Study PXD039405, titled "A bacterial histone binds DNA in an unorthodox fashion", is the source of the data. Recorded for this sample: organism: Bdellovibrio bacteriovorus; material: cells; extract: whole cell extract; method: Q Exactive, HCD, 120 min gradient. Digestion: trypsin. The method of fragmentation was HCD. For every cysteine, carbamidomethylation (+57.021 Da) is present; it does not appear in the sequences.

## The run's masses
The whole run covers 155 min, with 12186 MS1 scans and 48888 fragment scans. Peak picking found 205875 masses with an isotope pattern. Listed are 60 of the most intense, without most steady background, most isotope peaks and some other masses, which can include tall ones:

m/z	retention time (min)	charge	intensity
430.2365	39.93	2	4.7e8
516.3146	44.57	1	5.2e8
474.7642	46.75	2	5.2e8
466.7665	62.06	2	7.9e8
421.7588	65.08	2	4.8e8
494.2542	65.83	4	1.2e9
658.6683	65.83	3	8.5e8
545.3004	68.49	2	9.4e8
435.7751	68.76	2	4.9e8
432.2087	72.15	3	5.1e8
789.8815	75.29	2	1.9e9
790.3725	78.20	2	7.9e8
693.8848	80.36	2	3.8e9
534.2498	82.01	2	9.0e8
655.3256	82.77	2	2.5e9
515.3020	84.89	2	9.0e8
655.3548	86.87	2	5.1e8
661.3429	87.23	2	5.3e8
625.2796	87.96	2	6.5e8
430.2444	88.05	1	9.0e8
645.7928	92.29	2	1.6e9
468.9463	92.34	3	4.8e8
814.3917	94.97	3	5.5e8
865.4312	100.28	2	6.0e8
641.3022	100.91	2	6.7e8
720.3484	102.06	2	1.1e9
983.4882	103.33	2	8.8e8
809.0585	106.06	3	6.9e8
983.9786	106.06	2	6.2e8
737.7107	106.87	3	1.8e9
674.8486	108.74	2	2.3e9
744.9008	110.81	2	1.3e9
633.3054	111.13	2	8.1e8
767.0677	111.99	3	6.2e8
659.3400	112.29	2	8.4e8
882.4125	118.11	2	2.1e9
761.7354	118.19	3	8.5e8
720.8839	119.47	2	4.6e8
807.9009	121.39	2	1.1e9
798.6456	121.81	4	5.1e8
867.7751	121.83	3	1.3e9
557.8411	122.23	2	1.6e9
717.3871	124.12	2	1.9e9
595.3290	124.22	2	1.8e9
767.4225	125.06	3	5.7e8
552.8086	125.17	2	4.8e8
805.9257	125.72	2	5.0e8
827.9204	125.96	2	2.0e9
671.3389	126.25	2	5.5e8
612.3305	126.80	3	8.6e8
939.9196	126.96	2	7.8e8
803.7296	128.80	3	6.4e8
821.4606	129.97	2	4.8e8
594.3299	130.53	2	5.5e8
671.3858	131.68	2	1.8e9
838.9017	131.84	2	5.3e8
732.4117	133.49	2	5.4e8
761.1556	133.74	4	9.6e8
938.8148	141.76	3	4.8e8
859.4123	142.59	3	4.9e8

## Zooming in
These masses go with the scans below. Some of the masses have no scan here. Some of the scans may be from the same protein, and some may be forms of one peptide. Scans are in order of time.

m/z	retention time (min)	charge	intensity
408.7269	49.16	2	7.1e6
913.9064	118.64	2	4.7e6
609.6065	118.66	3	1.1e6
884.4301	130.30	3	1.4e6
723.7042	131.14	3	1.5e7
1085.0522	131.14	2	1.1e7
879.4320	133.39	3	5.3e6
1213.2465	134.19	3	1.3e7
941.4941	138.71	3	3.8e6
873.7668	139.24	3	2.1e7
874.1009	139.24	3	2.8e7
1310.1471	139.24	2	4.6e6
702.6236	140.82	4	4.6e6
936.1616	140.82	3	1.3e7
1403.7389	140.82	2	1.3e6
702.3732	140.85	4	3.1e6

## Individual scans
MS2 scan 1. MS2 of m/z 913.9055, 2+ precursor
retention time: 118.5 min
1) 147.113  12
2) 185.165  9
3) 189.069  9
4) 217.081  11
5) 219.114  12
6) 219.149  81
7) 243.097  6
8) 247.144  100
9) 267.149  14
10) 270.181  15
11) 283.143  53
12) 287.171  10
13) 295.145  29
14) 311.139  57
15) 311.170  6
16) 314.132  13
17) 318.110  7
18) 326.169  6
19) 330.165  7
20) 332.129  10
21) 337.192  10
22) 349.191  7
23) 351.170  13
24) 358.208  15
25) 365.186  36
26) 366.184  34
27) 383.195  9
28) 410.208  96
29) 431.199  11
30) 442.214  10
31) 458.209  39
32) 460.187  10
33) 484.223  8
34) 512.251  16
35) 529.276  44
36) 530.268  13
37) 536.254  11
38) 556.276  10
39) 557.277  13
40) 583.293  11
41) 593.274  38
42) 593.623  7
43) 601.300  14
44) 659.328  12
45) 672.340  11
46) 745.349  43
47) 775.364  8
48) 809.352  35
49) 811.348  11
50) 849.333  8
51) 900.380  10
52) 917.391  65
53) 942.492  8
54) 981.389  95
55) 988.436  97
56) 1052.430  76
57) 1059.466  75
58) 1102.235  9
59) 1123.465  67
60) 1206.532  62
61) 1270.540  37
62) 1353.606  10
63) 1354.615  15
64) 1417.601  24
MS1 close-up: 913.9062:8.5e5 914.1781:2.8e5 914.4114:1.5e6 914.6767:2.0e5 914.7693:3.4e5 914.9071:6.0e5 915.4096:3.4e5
Peak annotations:
y1 147.113
y3 351.170
y5 536.254
y6 593.274
y8 809.352
y10 981.389
y11 1052.430
y12 1123.465
y13 1270.540
y14 1417.601
b2 247.144
b3 410.208
b4 557.277
y3-64 287.171
y4-64 358.208
y6-64 529.276
y8-64 745.349
y10-64 917.391
y11-64 988.436
y12-64 1059.466
y13-64 1206.532
y14-64 1353.606
a2 219.149
int SE 217.081
int FA 219.114
int FF-28 267.149
int YF-28 283.143
int FF 295.145
int YF 311.139
int FFA 366.184
int YFF 458.209
y14-64 M+1 1354.615
Top candidate: FVYFFAAGDSEGNAGM[Oxidation]K
Probability: 99%

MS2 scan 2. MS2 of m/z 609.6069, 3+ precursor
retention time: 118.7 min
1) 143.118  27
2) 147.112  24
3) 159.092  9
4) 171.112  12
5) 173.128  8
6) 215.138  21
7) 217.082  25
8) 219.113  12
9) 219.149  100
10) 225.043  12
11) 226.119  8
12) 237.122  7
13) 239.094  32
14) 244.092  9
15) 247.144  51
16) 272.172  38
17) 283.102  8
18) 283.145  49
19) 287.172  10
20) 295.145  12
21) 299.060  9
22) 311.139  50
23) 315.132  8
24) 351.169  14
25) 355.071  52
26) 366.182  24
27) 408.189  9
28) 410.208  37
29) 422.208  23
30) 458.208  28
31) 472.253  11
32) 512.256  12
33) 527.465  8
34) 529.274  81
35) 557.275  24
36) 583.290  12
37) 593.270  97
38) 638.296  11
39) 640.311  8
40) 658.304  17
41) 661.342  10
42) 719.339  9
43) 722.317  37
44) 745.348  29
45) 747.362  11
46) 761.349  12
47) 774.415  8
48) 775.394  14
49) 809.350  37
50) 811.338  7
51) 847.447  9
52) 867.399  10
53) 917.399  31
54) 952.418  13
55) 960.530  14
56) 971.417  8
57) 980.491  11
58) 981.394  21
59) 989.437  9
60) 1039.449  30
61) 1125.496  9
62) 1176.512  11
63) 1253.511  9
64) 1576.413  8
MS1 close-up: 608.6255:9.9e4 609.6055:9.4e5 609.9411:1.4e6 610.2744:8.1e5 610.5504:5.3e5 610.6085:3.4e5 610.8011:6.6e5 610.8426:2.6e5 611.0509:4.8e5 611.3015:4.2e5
Same neutral mass as scan 1, at another charge and at about the same time. Shared peaks include that scan's b2, b3, b4, y1, y3, y6, y8 and y10.
Peak annotations:
y1 147.112
y3 351.169
y4 422.208
y6 593.270
y7 722.317
y8 809.350
y10 981.394
b2 247.144
b3 410.208
b4 557.275
y3-64 287.172
y5-64 472.253
y6-64 529.274
y8-64 745.348
y10-64 917.399
y13-17 1253.511
a2 219.149
int AGD 244.092
int AAGD 315.132
int FFA 366.182
int YFF 458.208
Top candidate: FVYFFAAGDSEGNAGM[Oxidation]K
Probability: 99%

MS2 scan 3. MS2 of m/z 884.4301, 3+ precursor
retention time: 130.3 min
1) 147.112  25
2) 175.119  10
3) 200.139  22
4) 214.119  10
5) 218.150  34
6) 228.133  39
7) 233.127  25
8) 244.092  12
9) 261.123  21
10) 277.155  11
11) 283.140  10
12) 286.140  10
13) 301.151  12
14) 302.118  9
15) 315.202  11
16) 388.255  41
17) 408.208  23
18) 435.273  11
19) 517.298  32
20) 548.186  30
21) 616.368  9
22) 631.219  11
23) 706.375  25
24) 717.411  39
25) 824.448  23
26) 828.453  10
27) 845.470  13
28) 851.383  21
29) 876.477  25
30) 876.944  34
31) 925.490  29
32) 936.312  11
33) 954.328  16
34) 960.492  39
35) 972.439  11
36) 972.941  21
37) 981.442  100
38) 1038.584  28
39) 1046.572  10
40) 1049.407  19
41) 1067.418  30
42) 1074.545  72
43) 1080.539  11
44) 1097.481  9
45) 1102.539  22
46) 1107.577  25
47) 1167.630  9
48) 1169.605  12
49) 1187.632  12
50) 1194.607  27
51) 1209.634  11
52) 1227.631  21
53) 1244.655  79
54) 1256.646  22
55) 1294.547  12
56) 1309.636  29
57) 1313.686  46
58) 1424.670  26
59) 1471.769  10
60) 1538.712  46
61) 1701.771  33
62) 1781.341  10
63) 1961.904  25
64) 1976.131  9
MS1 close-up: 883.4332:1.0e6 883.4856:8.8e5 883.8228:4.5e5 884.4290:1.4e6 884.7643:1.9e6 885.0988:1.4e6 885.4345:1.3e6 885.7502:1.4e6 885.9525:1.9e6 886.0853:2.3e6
Peak annotations:
y1 147.112
y2 218.150
y4 388.255
y5 517.298
y6 616.368
y7 717.411
y8 845.470
y9 960.492
y10 1074.545
y11 1187.632
y12 1244.655
y14 1471.769
b9 954.328
b10 1067.418
b12 1294.547
y2-18 200.139
y8-17 828.453
y11-18 1169.605
y12-17 1227.631
b9-18 936.312
b10-18 1049.407
int VEG 286.140
int PGM[Oxidation] 302.118
Top candidate: ASMPGM[Oxidation]M[Oxidation]DTILNLGLNDQTVEGLAK
Probability: 55%
Close rivals: ASM[Oxidation]PGMM[Oxidation]DTILNLGLNDQTVEGLAK (25%); ASM[Oxidation]PGM[Oxidation]MDTILNLGLNDQTVEGLAK (15%)
Same sequence; the site is what is uncertain.

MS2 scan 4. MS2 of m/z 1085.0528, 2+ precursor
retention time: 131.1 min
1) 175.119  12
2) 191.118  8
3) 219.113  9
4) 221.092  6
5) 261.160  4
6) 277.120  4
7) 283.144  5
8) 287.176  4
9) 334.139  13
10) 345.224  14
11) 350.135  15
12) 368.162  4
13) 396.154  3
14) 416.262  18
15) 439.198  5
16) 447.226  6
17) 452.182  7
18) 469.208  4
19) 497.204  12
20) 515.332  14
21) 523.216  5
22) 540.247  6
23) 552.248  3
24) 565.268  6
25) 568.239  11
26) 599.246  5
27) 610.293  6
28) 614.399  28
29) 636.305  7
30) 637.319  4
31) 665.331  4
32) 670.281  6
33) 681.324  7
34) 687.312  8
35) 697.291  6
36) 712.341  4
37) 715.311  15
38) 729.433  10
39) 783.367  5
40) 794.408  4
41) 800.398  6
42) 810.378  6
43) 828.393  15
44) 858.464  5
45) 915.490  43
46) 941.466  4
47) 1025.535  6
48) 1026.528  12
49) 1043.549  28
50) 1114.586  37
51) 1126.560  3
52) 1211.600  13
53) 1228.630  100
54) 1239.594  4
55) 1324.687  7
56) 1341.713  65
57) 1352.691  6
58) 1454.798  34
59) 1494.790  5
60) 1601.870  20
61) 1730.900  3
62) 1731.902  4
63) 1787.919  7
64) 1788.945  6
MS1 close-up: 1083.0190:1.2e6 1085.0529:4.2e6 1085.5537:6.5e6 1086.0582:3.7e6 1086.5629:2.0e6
Peak annotations:
y1 175.119
y3 345.224
y4 416.262
y5 515.332
y6 614.399
y7 729.433
y8 858.464
y9 915.490
y10 1043.549
y11 1114.586
y12 1228.630
y13 1341.713
y14 1454.798
y15 1601.870
y16 1730.900
y17 1787.919
b2 219.113
b4 439.198
b5 568.239
b6 715.311
b7 828.393
b10 1126.560
y10-18 1025.535
y10-17 1026.528
y12-17 1211.600
y13-17 1324.687
b6-18 697.291
b7-18 810.378
a2 191.118
a5 540.247
a6 687.312
a7 800.398
int YG 221.092
int FL 261.160
int EF 277.120
int GEF 334.139
int YGE 350.135
int FYG 368.162
int GEFL 447.226
int FYGE 497.204
y16 M+1 1731.902
Top candidate: AFYGEFLINAQGEDVVAGIR
Probability: 99%

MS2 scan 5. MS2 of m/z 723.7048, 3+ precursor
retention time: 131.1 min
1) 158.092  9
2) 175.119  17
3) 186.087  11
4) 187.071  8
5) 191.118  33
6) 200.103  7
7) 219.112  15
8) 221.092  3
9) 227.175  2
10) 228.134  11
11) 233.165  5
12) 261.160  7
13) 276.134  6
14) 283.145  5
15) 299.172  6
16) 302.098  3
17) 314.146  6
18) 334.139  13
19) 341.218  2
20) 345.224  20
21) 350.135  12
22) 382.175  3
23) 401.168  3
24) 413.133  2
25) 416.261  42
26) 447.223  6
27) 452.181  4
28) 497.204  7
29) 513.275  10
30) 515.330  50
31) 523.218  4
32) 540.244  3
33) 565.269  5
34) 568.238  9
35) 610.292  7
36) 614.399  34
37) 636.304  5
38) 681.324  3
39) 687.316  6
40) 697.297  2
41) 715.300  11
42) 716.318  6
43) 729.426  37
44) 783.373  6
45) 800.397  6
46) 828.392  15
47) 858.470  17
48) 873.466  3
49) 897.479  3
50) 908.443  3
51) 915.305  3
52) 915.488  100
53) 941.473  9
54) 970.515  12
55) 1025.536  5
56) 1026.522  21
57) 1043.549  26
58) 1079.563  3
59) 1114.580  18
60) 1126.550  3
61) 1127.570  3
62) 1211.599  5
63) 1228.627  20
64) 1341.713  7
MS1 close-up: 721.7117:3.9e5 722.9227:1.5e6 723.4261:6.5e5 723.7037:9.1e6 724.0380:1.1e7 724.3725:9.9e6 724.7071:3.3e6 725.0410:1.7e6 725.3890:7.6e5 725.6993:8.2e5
Same neutral mass as scan 4, in a different charge state and at about the same time. Recurring here: that scan's y6, y7, y8, y9, y10, y11, y12 and y13.
Peak annotations:
y1 175.119
y3 345.224
y4 416.261
y5 515.330
y6 614.399
y7 729.426
y8 858.470
y9 915.488
y10 1043.549
y11 1114.580
y12 1228.627
y13 1341.713
b2 219.112
b3 382.175
b5 568.238
b7 828.392
b8 941.473
b10 1126.550
y1-17 158.092
y9-18 897.479
y10-18 1025.536
y10-17 1026.522
y10-18^2+ 513.275
y12-17 1211.599
b6-18 697.297
a2 191.118
a5 540.244
a7 800.397
int NA 186.087
int GE 187.071
int AQ 200.103
int YG 221.092
int LI 227.175
int IN 228.134
int FL-28 233.165
int FL 261.160
int INA 299.172
int GED 302.098
int NAQ 314.146
int GEF 334.139
int LIN 341.218
int YGE 350.135
int GEDV 401.168
int GEFL 447.223
int FYGE 497.204
Top candidate: AFYGEFLINAQGEDVVAGIR
Probability: 99%

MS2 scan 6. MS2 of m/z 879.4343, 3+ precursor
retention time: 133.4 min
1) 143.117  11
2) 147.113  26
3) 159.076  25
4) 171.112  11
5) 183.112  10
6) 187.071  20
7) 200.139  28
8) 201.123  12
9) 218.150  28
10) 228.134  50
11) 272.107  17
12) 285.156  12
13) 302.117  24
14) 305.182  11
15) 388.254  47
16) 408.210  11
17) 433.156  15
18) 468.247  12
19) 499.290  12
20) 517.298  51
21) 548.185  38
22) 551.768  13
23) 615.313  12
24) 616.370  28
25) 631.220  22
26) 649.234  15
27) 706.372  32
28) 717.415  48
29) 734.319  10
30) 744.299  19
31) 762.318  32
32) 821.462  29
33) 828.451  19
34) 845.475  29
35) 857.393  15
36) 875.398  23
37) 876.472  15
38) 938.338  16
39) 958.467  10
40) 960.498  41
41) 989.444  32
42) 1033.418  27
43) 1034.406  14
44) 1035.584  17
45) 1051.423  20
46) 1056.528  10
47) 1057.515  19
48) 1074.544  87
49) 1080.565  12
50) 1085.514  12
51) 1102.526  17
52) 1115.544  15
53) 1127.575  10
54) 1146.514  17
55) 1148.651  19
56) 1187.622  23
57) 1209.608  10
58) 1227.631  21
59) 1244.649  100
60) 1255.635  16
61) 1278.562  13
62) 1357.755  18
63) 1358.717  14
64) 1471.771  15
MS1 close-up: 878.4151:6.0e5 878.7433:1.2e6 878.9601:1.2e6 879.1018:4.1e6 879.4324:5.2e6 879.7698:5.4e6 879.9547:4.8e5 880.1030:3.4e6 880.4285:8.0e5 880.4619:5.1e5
Peak annotations:
y1 147.113
y2 218.150
y4 388.254
y5 517.298
y6 616.370
y7 717.415
y8 845.475
y9 960.498
y10 1074.544
y11 1187.622
y12 1244.649
y14 1471.771
b2 159.076
b9 938.338
b10 1051.423
b12 1278.562
y2-18 200.139
y2-17 201.123
y5-18 499.290
y8-17 828.451
y10-18 1056.528
y10-17 1057.515
y12-17 1227.631
b3-18 272.107
b10-18 1033.418
b11-18 1146.514
int LG-28 143.117
int LG 171.112
int EG 187.071
int LN 228.134
int NLG 285.156
int PGMM[Oxidation] 433.156
int PGMM[Oxidation]D 548.185
int PGMM[Oxidation]DT 649.234
Top candidate: ASMPGMM[Oxidation]DTILNLGLNDQTVEGLAK with an M+1 precursor
Probability: 50%
Close rivals: ASMPGM[Oxidation]MDTILNLGLNDQTVEGLAK with an M+1 precursor (45%)
Same sequence; the site is what is uncertain.

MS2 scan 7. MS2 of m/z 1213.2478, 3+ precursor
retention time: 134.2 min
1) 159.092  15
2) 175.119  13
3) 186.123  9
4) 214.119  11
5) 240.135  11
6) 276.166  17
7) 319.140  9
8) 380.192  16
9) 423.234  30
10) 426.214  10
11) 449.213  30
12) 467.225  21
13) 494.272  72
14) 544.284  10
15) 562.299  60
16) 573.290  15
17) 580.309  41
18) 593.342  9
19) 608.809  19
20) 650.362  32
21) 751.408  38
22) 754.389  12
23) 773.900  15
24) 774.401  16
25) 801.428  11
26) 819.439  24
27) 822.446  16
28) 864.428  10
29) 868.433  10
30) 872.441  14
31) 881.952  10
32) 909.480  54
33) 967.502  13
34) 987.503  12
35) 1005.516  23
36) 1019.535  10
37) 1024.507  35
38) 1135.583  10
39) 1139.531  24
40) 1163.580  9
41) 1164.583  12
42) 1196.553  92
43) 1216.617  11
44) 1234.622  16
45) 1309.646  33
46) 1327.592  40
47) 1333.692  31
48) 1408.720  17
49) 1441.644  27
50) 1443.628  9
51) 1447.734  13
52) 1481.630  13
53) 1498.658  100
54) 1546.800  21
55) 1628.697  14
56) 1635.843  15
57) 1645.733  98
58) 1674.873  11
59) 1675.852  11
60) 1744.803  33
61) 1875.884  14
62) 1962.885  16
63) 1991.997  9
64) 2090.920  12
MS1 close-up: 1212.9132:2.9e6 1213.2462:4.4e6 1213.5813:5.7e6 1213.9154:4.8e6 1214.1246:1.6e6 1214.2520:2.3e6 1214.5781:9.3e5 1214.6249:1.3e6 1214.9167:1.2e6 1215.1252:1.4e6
Peak annotations:
y1 175.119
y2 276.166
y3 423.234
y4 494.272
y5 593.342
y6 650.362
y7 751.408
y8 822.446
y9 909.480
y10 1024.507
y11 1139.531
y12 1196.553
y13 1327.592
y14 1441.644
y15 1498.658
y16 1645.733
y17 1744.803
y19 1962.885
y20 2090.920
b3 380.192
b4 467.225
b5 580.309
b8 819.439
b9 1005.516
b11 1163.580
b12 1234.622
b13 1333.692
b14 1447.734
b15 1546.800
b15^2+ 773.900
b16 1674.873
b19 1991.997
y15-17 1481.630
y16-17 1628.697
b4-18 449.213
b5-18 562.299
b8-18 801.428
b9-18 987.503
b11-18^2+ 573.290
b12-18 1216.617
b12-18^2+ 608.809
b17-18^2+ 872.441
a11 1135.583
int VN-28 186.123
int VN 214.119
int PAA 240.135
int FGN 319.140
int PAAW 426.214
imm. W 159.092
b15^2+ M+1 774.401
b11 M+1 1164.583
Top candidate: ELHSIPAAWGTAVNVQSMVFGNMGDDSATGVAFTR with an M+1 precursor
Probability: 99%

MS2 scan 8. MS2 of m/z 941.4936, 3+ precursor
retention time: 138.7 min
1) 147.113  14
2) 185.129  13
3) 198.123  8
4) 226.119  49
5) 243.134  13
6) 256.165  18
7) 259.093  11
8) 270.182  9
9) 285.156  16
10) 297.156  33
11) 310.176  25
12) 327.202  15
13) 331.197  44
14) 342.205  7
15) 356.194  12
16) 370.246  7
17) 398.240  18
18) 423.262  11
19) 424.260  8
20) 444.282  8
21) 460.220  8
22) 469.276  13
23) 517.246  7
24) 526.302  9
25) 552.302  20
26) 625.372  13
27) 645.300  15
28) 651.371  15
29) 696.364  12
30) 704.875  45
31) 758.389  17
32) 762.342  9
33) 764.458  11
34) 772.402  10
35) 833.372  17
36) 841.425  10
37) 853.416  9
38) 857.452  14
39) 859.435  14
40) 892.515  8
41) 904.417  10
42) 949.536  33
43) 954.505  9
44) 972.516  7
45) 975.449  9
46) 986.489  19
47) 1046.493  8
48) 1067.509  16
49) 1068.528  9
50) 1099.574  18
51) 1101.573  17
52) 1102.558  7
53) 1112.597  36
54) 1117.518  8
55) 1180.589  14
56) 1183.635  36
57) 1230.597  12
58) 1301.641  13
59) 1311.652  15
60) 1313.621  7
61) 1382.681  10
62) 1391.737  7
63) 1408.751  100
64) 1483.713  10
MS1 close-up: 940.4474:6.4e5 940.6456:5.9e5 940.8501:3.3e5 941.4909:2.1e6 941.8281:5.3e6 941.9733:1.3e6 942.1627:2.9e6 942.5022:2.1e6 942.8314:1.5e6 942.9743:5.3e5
Peak annotations:
y1 147.113
y2 310.176
y3 423.262
y4 552.302
y5 651.371
y6 764.458
y7 892.515
y8 949.536
y9 1112.597
y10 1183.635
y12 1408.751
y12^2+ 704.875
b2 185.129
b3 256.165
b4 327.202
b5 398.240
b6 469.276
b7 526.302
b8 625.372
b9 772.402
b10 859.435
b11 972.516
b12 1101.573
b13 1230.597
b14 1301.641
y12-17 1391.737
y12-17^2+ 696.364
b10-18 841.425
b11-18 954.505
a5 370.246
int PQ-28 198.123
int PQ 226.119
int LE 243.134
int EE 259.093
int AAAA 285.156
int PQA 297.156
int LVE 342.205
int PQAY 460.220
int PQAYGQ 645.300
Top candidate: IAAAAAGVM[Oxidation]SLEEALPQAYGQLVEIYK
Probability: 99%
Probably co-isolated: GVLETAMLDVMYDIPSK (2+, m/z 941.47): b3 270.182, y3 331.197, y4 444.282, y7 853.416, y9 1067.509, y10 1180.589, y13 1483.713

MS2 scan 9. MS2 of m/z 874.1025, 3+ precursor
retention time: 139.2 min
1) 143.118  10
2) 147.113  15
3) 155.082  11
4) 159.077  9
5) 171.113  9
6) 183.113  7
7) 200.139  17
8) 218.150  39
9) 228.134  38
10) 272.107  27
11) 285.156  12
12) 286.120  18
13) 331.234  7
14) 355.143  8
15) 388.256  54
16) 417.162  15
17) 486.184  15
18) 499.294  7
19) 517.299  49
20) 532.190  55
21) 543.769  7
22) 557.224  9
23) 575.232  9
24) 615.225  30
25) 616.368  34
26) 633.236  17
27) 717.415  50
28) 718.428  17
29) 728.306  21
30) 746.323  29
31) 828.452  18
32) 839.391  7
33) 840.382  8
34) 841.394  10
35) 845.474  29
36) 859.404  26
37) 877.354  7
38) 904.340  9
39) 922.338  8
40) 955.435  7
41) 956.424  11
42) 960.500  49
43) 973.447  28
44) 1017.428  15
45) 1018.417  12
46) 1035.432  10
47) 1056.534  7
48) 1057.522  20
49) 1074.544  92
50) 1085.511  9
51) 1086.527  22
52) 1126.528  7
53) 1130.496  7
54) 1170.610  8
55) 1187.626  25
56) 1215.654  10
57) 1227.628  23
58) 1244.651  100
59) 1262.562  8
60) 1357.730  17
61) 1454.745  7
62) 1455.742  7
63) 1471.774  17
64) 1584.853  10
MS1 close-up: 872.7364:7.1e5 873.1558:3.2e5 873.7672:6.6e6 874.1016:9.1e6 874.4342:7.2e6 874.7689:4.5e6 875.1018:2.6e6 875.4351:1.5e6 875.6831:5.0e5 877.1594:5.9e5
Peak annotations:
y1 147.113
y2 218.150
y3 331.234
y4 388.256
y5 517.299
y6 616.368
y7 717.415
y8 845.474
y9 960.500
y10 1074.544
y11 1187.626
y12 1244.651
y13 1357.730
y14 1471.774
y15 1584.853
b2 159.077
b6 575.232
b10 1035.432
b12 1262.562
y2-18 200.139
y8-17 828.452
y10-18 1056.534
y10-17 1057.522
y11-17 1170.610
y12-17 1227.628
y14-17 1454.745
b3-18 272.107
b6-18 557.224
b9-18 904.340
b10-18 1017.428
b11-18 1130.496
int LG-28 143.118
int PG 155.082
int LG 171.113
int LN 228.134
int NLG 285.156
int MPG 286.120
int MPGM 417.162
int PGMMD 532.190
int PGMMDT 633.236
y14-17 M+1 1455.742
Top candidate: ASMPGMMDTILNLGLNDQTVEGLAK with an M+1 precursor
Probability: 99%

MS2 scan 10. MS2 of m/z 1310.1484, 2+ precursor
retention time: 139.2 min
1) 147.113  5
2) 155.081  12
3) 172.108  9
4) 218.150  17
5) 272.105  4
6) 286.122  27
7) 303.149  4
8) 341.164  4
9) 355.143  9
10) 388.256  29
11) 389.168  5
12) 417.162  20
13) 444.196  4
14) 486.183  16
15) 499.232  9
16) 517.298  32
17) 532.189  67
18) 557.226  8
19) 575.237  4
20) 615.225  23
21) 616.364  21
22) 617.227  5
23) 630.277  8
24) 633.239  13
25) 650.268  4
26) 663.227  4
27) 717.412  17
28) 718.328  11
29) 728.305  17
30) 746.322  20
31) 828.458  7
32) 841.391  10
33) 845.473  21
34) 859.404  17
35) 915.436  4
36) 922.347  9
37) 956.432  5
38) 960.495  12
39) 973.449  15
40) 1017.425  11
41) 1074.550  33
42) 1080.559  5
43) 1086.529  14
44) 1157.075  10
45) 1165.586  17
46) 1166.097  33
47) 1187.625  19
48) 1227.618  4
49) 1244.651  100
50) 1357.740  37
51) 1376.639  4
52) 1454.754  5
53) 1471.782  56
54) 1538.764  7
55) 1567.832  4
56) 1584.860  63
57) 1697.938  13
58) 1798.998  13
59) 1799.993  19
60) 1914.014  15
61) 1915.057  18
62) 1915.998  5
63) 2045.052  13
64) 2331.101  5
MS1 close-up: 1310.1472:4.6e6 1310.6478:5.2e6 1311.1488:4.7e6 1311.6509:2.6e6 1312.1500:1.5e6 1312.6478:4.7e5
Peak annotations:
y1 147.113
y2 218.150
y4 388.256
y5 517.298
y6 616.364
y7 717.412
y8 845.473
y9 960.495
y10 1074.550
y11 1187.625
y12 1244.651
y13 1357.740
y14 1471.782
y15 1584.860
y16 1697.938
y17 1798.998
y18 1914.014
y19 2045.052
y22^2+ 1165.586
b5 444.196
b6 575.237
b9 922.347
y8-17 828.458
y12-17 1227.618
y14-17 1454.754
y15-17 1567.832
y22-17^2+ 1157.075
b3-18 272.105
b6-18 557.226
b10-18 1017.425
int PG 155.081
int MPG 286.122
int MPGM 417.162
int PGMMD 532.189
int PGMMDT 633.239
y22^2+ M+1 1166.097
y17 M+1 1799.993
Top candidate: ASMPGMMDTILNLGLNDQTVEGLAK
Probability: 99%

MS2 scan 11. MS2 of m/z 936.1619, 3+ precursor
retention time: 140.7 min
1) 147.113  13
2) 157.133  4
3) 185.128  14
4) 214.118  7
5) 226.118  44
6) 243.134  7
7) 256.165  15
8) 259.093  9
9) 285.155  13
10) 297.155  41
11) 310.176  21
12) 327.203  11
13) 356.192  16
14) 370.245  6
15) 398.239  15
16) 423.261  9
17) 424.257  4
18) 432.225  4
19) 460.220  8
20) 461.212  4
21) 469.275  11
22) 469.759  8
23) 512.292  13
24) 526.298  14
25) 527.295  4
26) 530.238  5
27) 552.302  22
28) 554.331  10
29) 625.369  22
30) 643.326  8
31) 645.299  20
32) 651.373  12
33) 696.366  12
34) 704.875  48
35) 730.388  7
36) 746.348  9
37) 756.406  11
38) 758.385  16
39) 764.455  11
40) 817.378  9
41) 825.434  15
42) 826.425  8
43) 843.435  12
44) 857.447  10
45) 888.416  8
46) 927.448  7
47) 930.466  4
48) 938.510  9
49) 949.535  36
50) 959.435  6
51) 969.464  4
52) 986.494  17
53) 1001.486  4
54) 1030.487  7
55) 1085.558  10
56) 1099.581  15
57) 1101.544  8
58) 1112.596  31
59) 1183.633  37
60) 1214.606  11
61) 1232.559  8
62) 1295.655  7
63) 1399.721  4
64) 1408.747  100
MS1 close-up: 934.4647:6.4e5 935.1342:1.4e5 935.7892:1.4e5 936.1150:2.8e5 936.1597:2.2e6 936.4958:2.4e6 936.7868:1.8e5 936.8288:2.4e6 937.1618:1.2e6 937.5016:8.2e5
Compared with scan 8, the neutral mass is about 16.00 Da lighter. Shared peaks include that scan's y4, y5, y6, y8, y9, y10, y12 and y12^2+. Shifted by that mass: that scan's b9 to 756.406, b10 to 843.435, b12 to 1085.558, b13 to 1214.606.
Peak annotations:
y1 147.113
y2 310.176
y3 423.261
y4 552.302
y5 651.373
y6 764.455
y8 949.535
y9 1112.596
y10 1183.633
y12 1408.747
y12^2+ 704.875
b2 185.128
b3 256.165
b4 327.203
b5 398.239
b6 469.275
b7 526.298
b8 625.369
b9 756.406
b10 843.435
b12 1085.558
b13 1214.606
y12-17^2+ 696.366
b10-18 825.434
b11-18 938.510
a2 157.133
a5 370.245
int AAA 214.118
int PQ 226.118
int LE 243.134
int EE 259.093
int AAAA 285.155
int PQA 297.155
int PQAY 460.220
int PQAYGQ 645.299
Top candidate: IAAAAAGVMSLEEALPQAYGQLVEIYK
Probability: 99%

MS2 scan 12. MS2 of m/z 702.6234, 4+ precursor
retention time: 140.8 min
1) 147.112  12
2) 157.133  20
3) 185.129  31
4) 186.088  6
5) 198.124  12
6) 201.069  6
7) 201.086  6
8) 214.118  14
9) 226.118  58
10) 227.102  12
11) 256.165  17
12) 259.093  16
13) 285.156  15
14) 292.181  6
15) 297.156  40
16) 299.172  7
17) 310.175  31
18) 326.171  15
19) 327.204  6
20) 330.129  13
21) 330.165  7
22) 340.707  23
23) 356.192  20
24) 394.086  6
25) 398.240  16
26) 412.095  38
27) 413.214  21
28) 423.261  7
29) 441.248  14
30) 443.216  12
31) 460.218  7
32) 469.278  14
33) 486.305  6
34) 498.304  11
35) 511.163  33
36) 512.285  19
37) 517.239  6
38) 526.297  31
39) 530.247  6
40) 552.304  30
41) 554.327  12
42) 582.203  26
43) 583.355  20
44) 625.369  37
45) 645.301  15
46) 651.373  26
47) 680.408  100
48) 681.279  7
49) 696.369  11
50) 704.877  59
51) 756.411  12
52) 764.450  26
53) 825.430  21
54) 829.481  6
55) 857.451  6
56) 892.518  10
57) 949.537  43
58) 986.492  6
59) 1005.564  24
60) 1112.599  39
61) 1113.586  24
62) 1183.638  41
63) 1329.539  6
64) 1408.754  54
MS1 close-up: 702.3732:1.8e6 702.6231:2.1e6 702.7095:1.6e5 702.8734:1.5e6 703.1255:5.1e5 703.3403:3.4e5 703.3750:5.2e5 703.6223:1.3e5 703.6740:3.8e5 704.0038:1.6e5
Peak annotations:
y1 147.112
y2 310.175
y3 423.261
y4 552.304
y5 651.373
y6 764.450
y7 892.518
y8 949.537
y9 1112.599
y10 1183.638
y12 1408.754
y12^2+ 704.877
b2 185.129
b3 256.165
b4 327.204
b5 398.240
b6 469.278
b7 526.297
b8 625.369
b9 756.411
y12-17^2+ 696.369
b10-18 825.430
a2 157.133
a7 498.304
int GQ 186.088
int PQ-28 198.124
int EA 201.086
int AAA 214.118
int PQ 226.118
int EE 259.093
int AAAA 285.156
int PQA 297.156
int GQL 299.172
int EEA 330.129
int SLE 330.165
int LEEA 443.216
int PQAY 460.218
int PQAYG 517.239
int PQAYGQ 645.301
Top candidate: IAAAAAGVMSLEEALPQAYGQLVEIYK with an M+1 precursor
Probability: 99%

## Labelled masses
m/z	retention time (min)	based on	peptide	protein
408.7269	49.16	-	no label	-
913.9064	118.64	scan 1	FVYFFAAGDSEGNAGM[Oxidation]K	ppdK
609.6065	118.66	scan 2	FVYFFAAGDSEGNAGM[Oxidation]K	ppdK
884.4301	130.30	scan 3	ASMPGM[Oxidation]M[Oxidation]DTILNLGLNDQTVEGLAK (site uncertain)	ppdK
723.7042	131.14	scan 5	AFYGEFLINAQGEDVVAGIR	ppdK
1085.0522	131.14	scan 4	AFYGEFLINAQGEDVVAGIR	ppdK
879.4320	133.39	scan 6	ASMPGMM[Oxidation]DTILNLGLNDQTVEGLAK with an M+1 precursor (site uncertain)	ppdK
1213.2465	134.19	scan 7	ELHSIPAAWGTAVNVQSMVFGNMGDDSATGVAFTR with an M+1 precursor	ppdK
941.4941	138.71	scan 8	IAAAAAGVM[Oxidation]SLEEALPQAYGQLVEIYK	ppdK
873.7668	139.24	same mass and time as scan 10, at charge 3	ASMPGMMDTILNLGLNDQTVEGLAK	ppdK
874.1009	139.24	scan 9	ASMPGMMDTILNLGLNDQTVEGLAK with an M+1 precursor	ppdK
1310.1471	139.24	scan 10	ASMPGMMDTILNLGLNDQTVEGLAK	ppdK
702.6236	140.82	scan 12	IAAAAAGVMSLEEALPQAYGQLVEIYK with an M+1 precursor	ppdK
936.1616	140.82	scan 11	IAAAAAGVMSLEEALPQAYGQLVEIYK	ppdK
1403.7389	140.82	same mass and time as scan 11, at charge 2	IAAAAAGVMSLEEALPQAYGQLVEIYK	ppdK
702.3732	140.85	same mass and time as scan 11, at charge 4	IAAAAAGVMSLEEALPQAYGQLVEIYK	ppdK

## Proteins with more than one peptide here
- Scans 1, 2, 3, 4, 5, 6, 7, 8, 9, 10, 11 and 12: 5 peptides of Pyruvate, phosphate dikinase (ppdK, Q6MNT6). These scans cover residues 20-36, 117-141, 244-278, 286-305 and 313-339 of its 903 residues.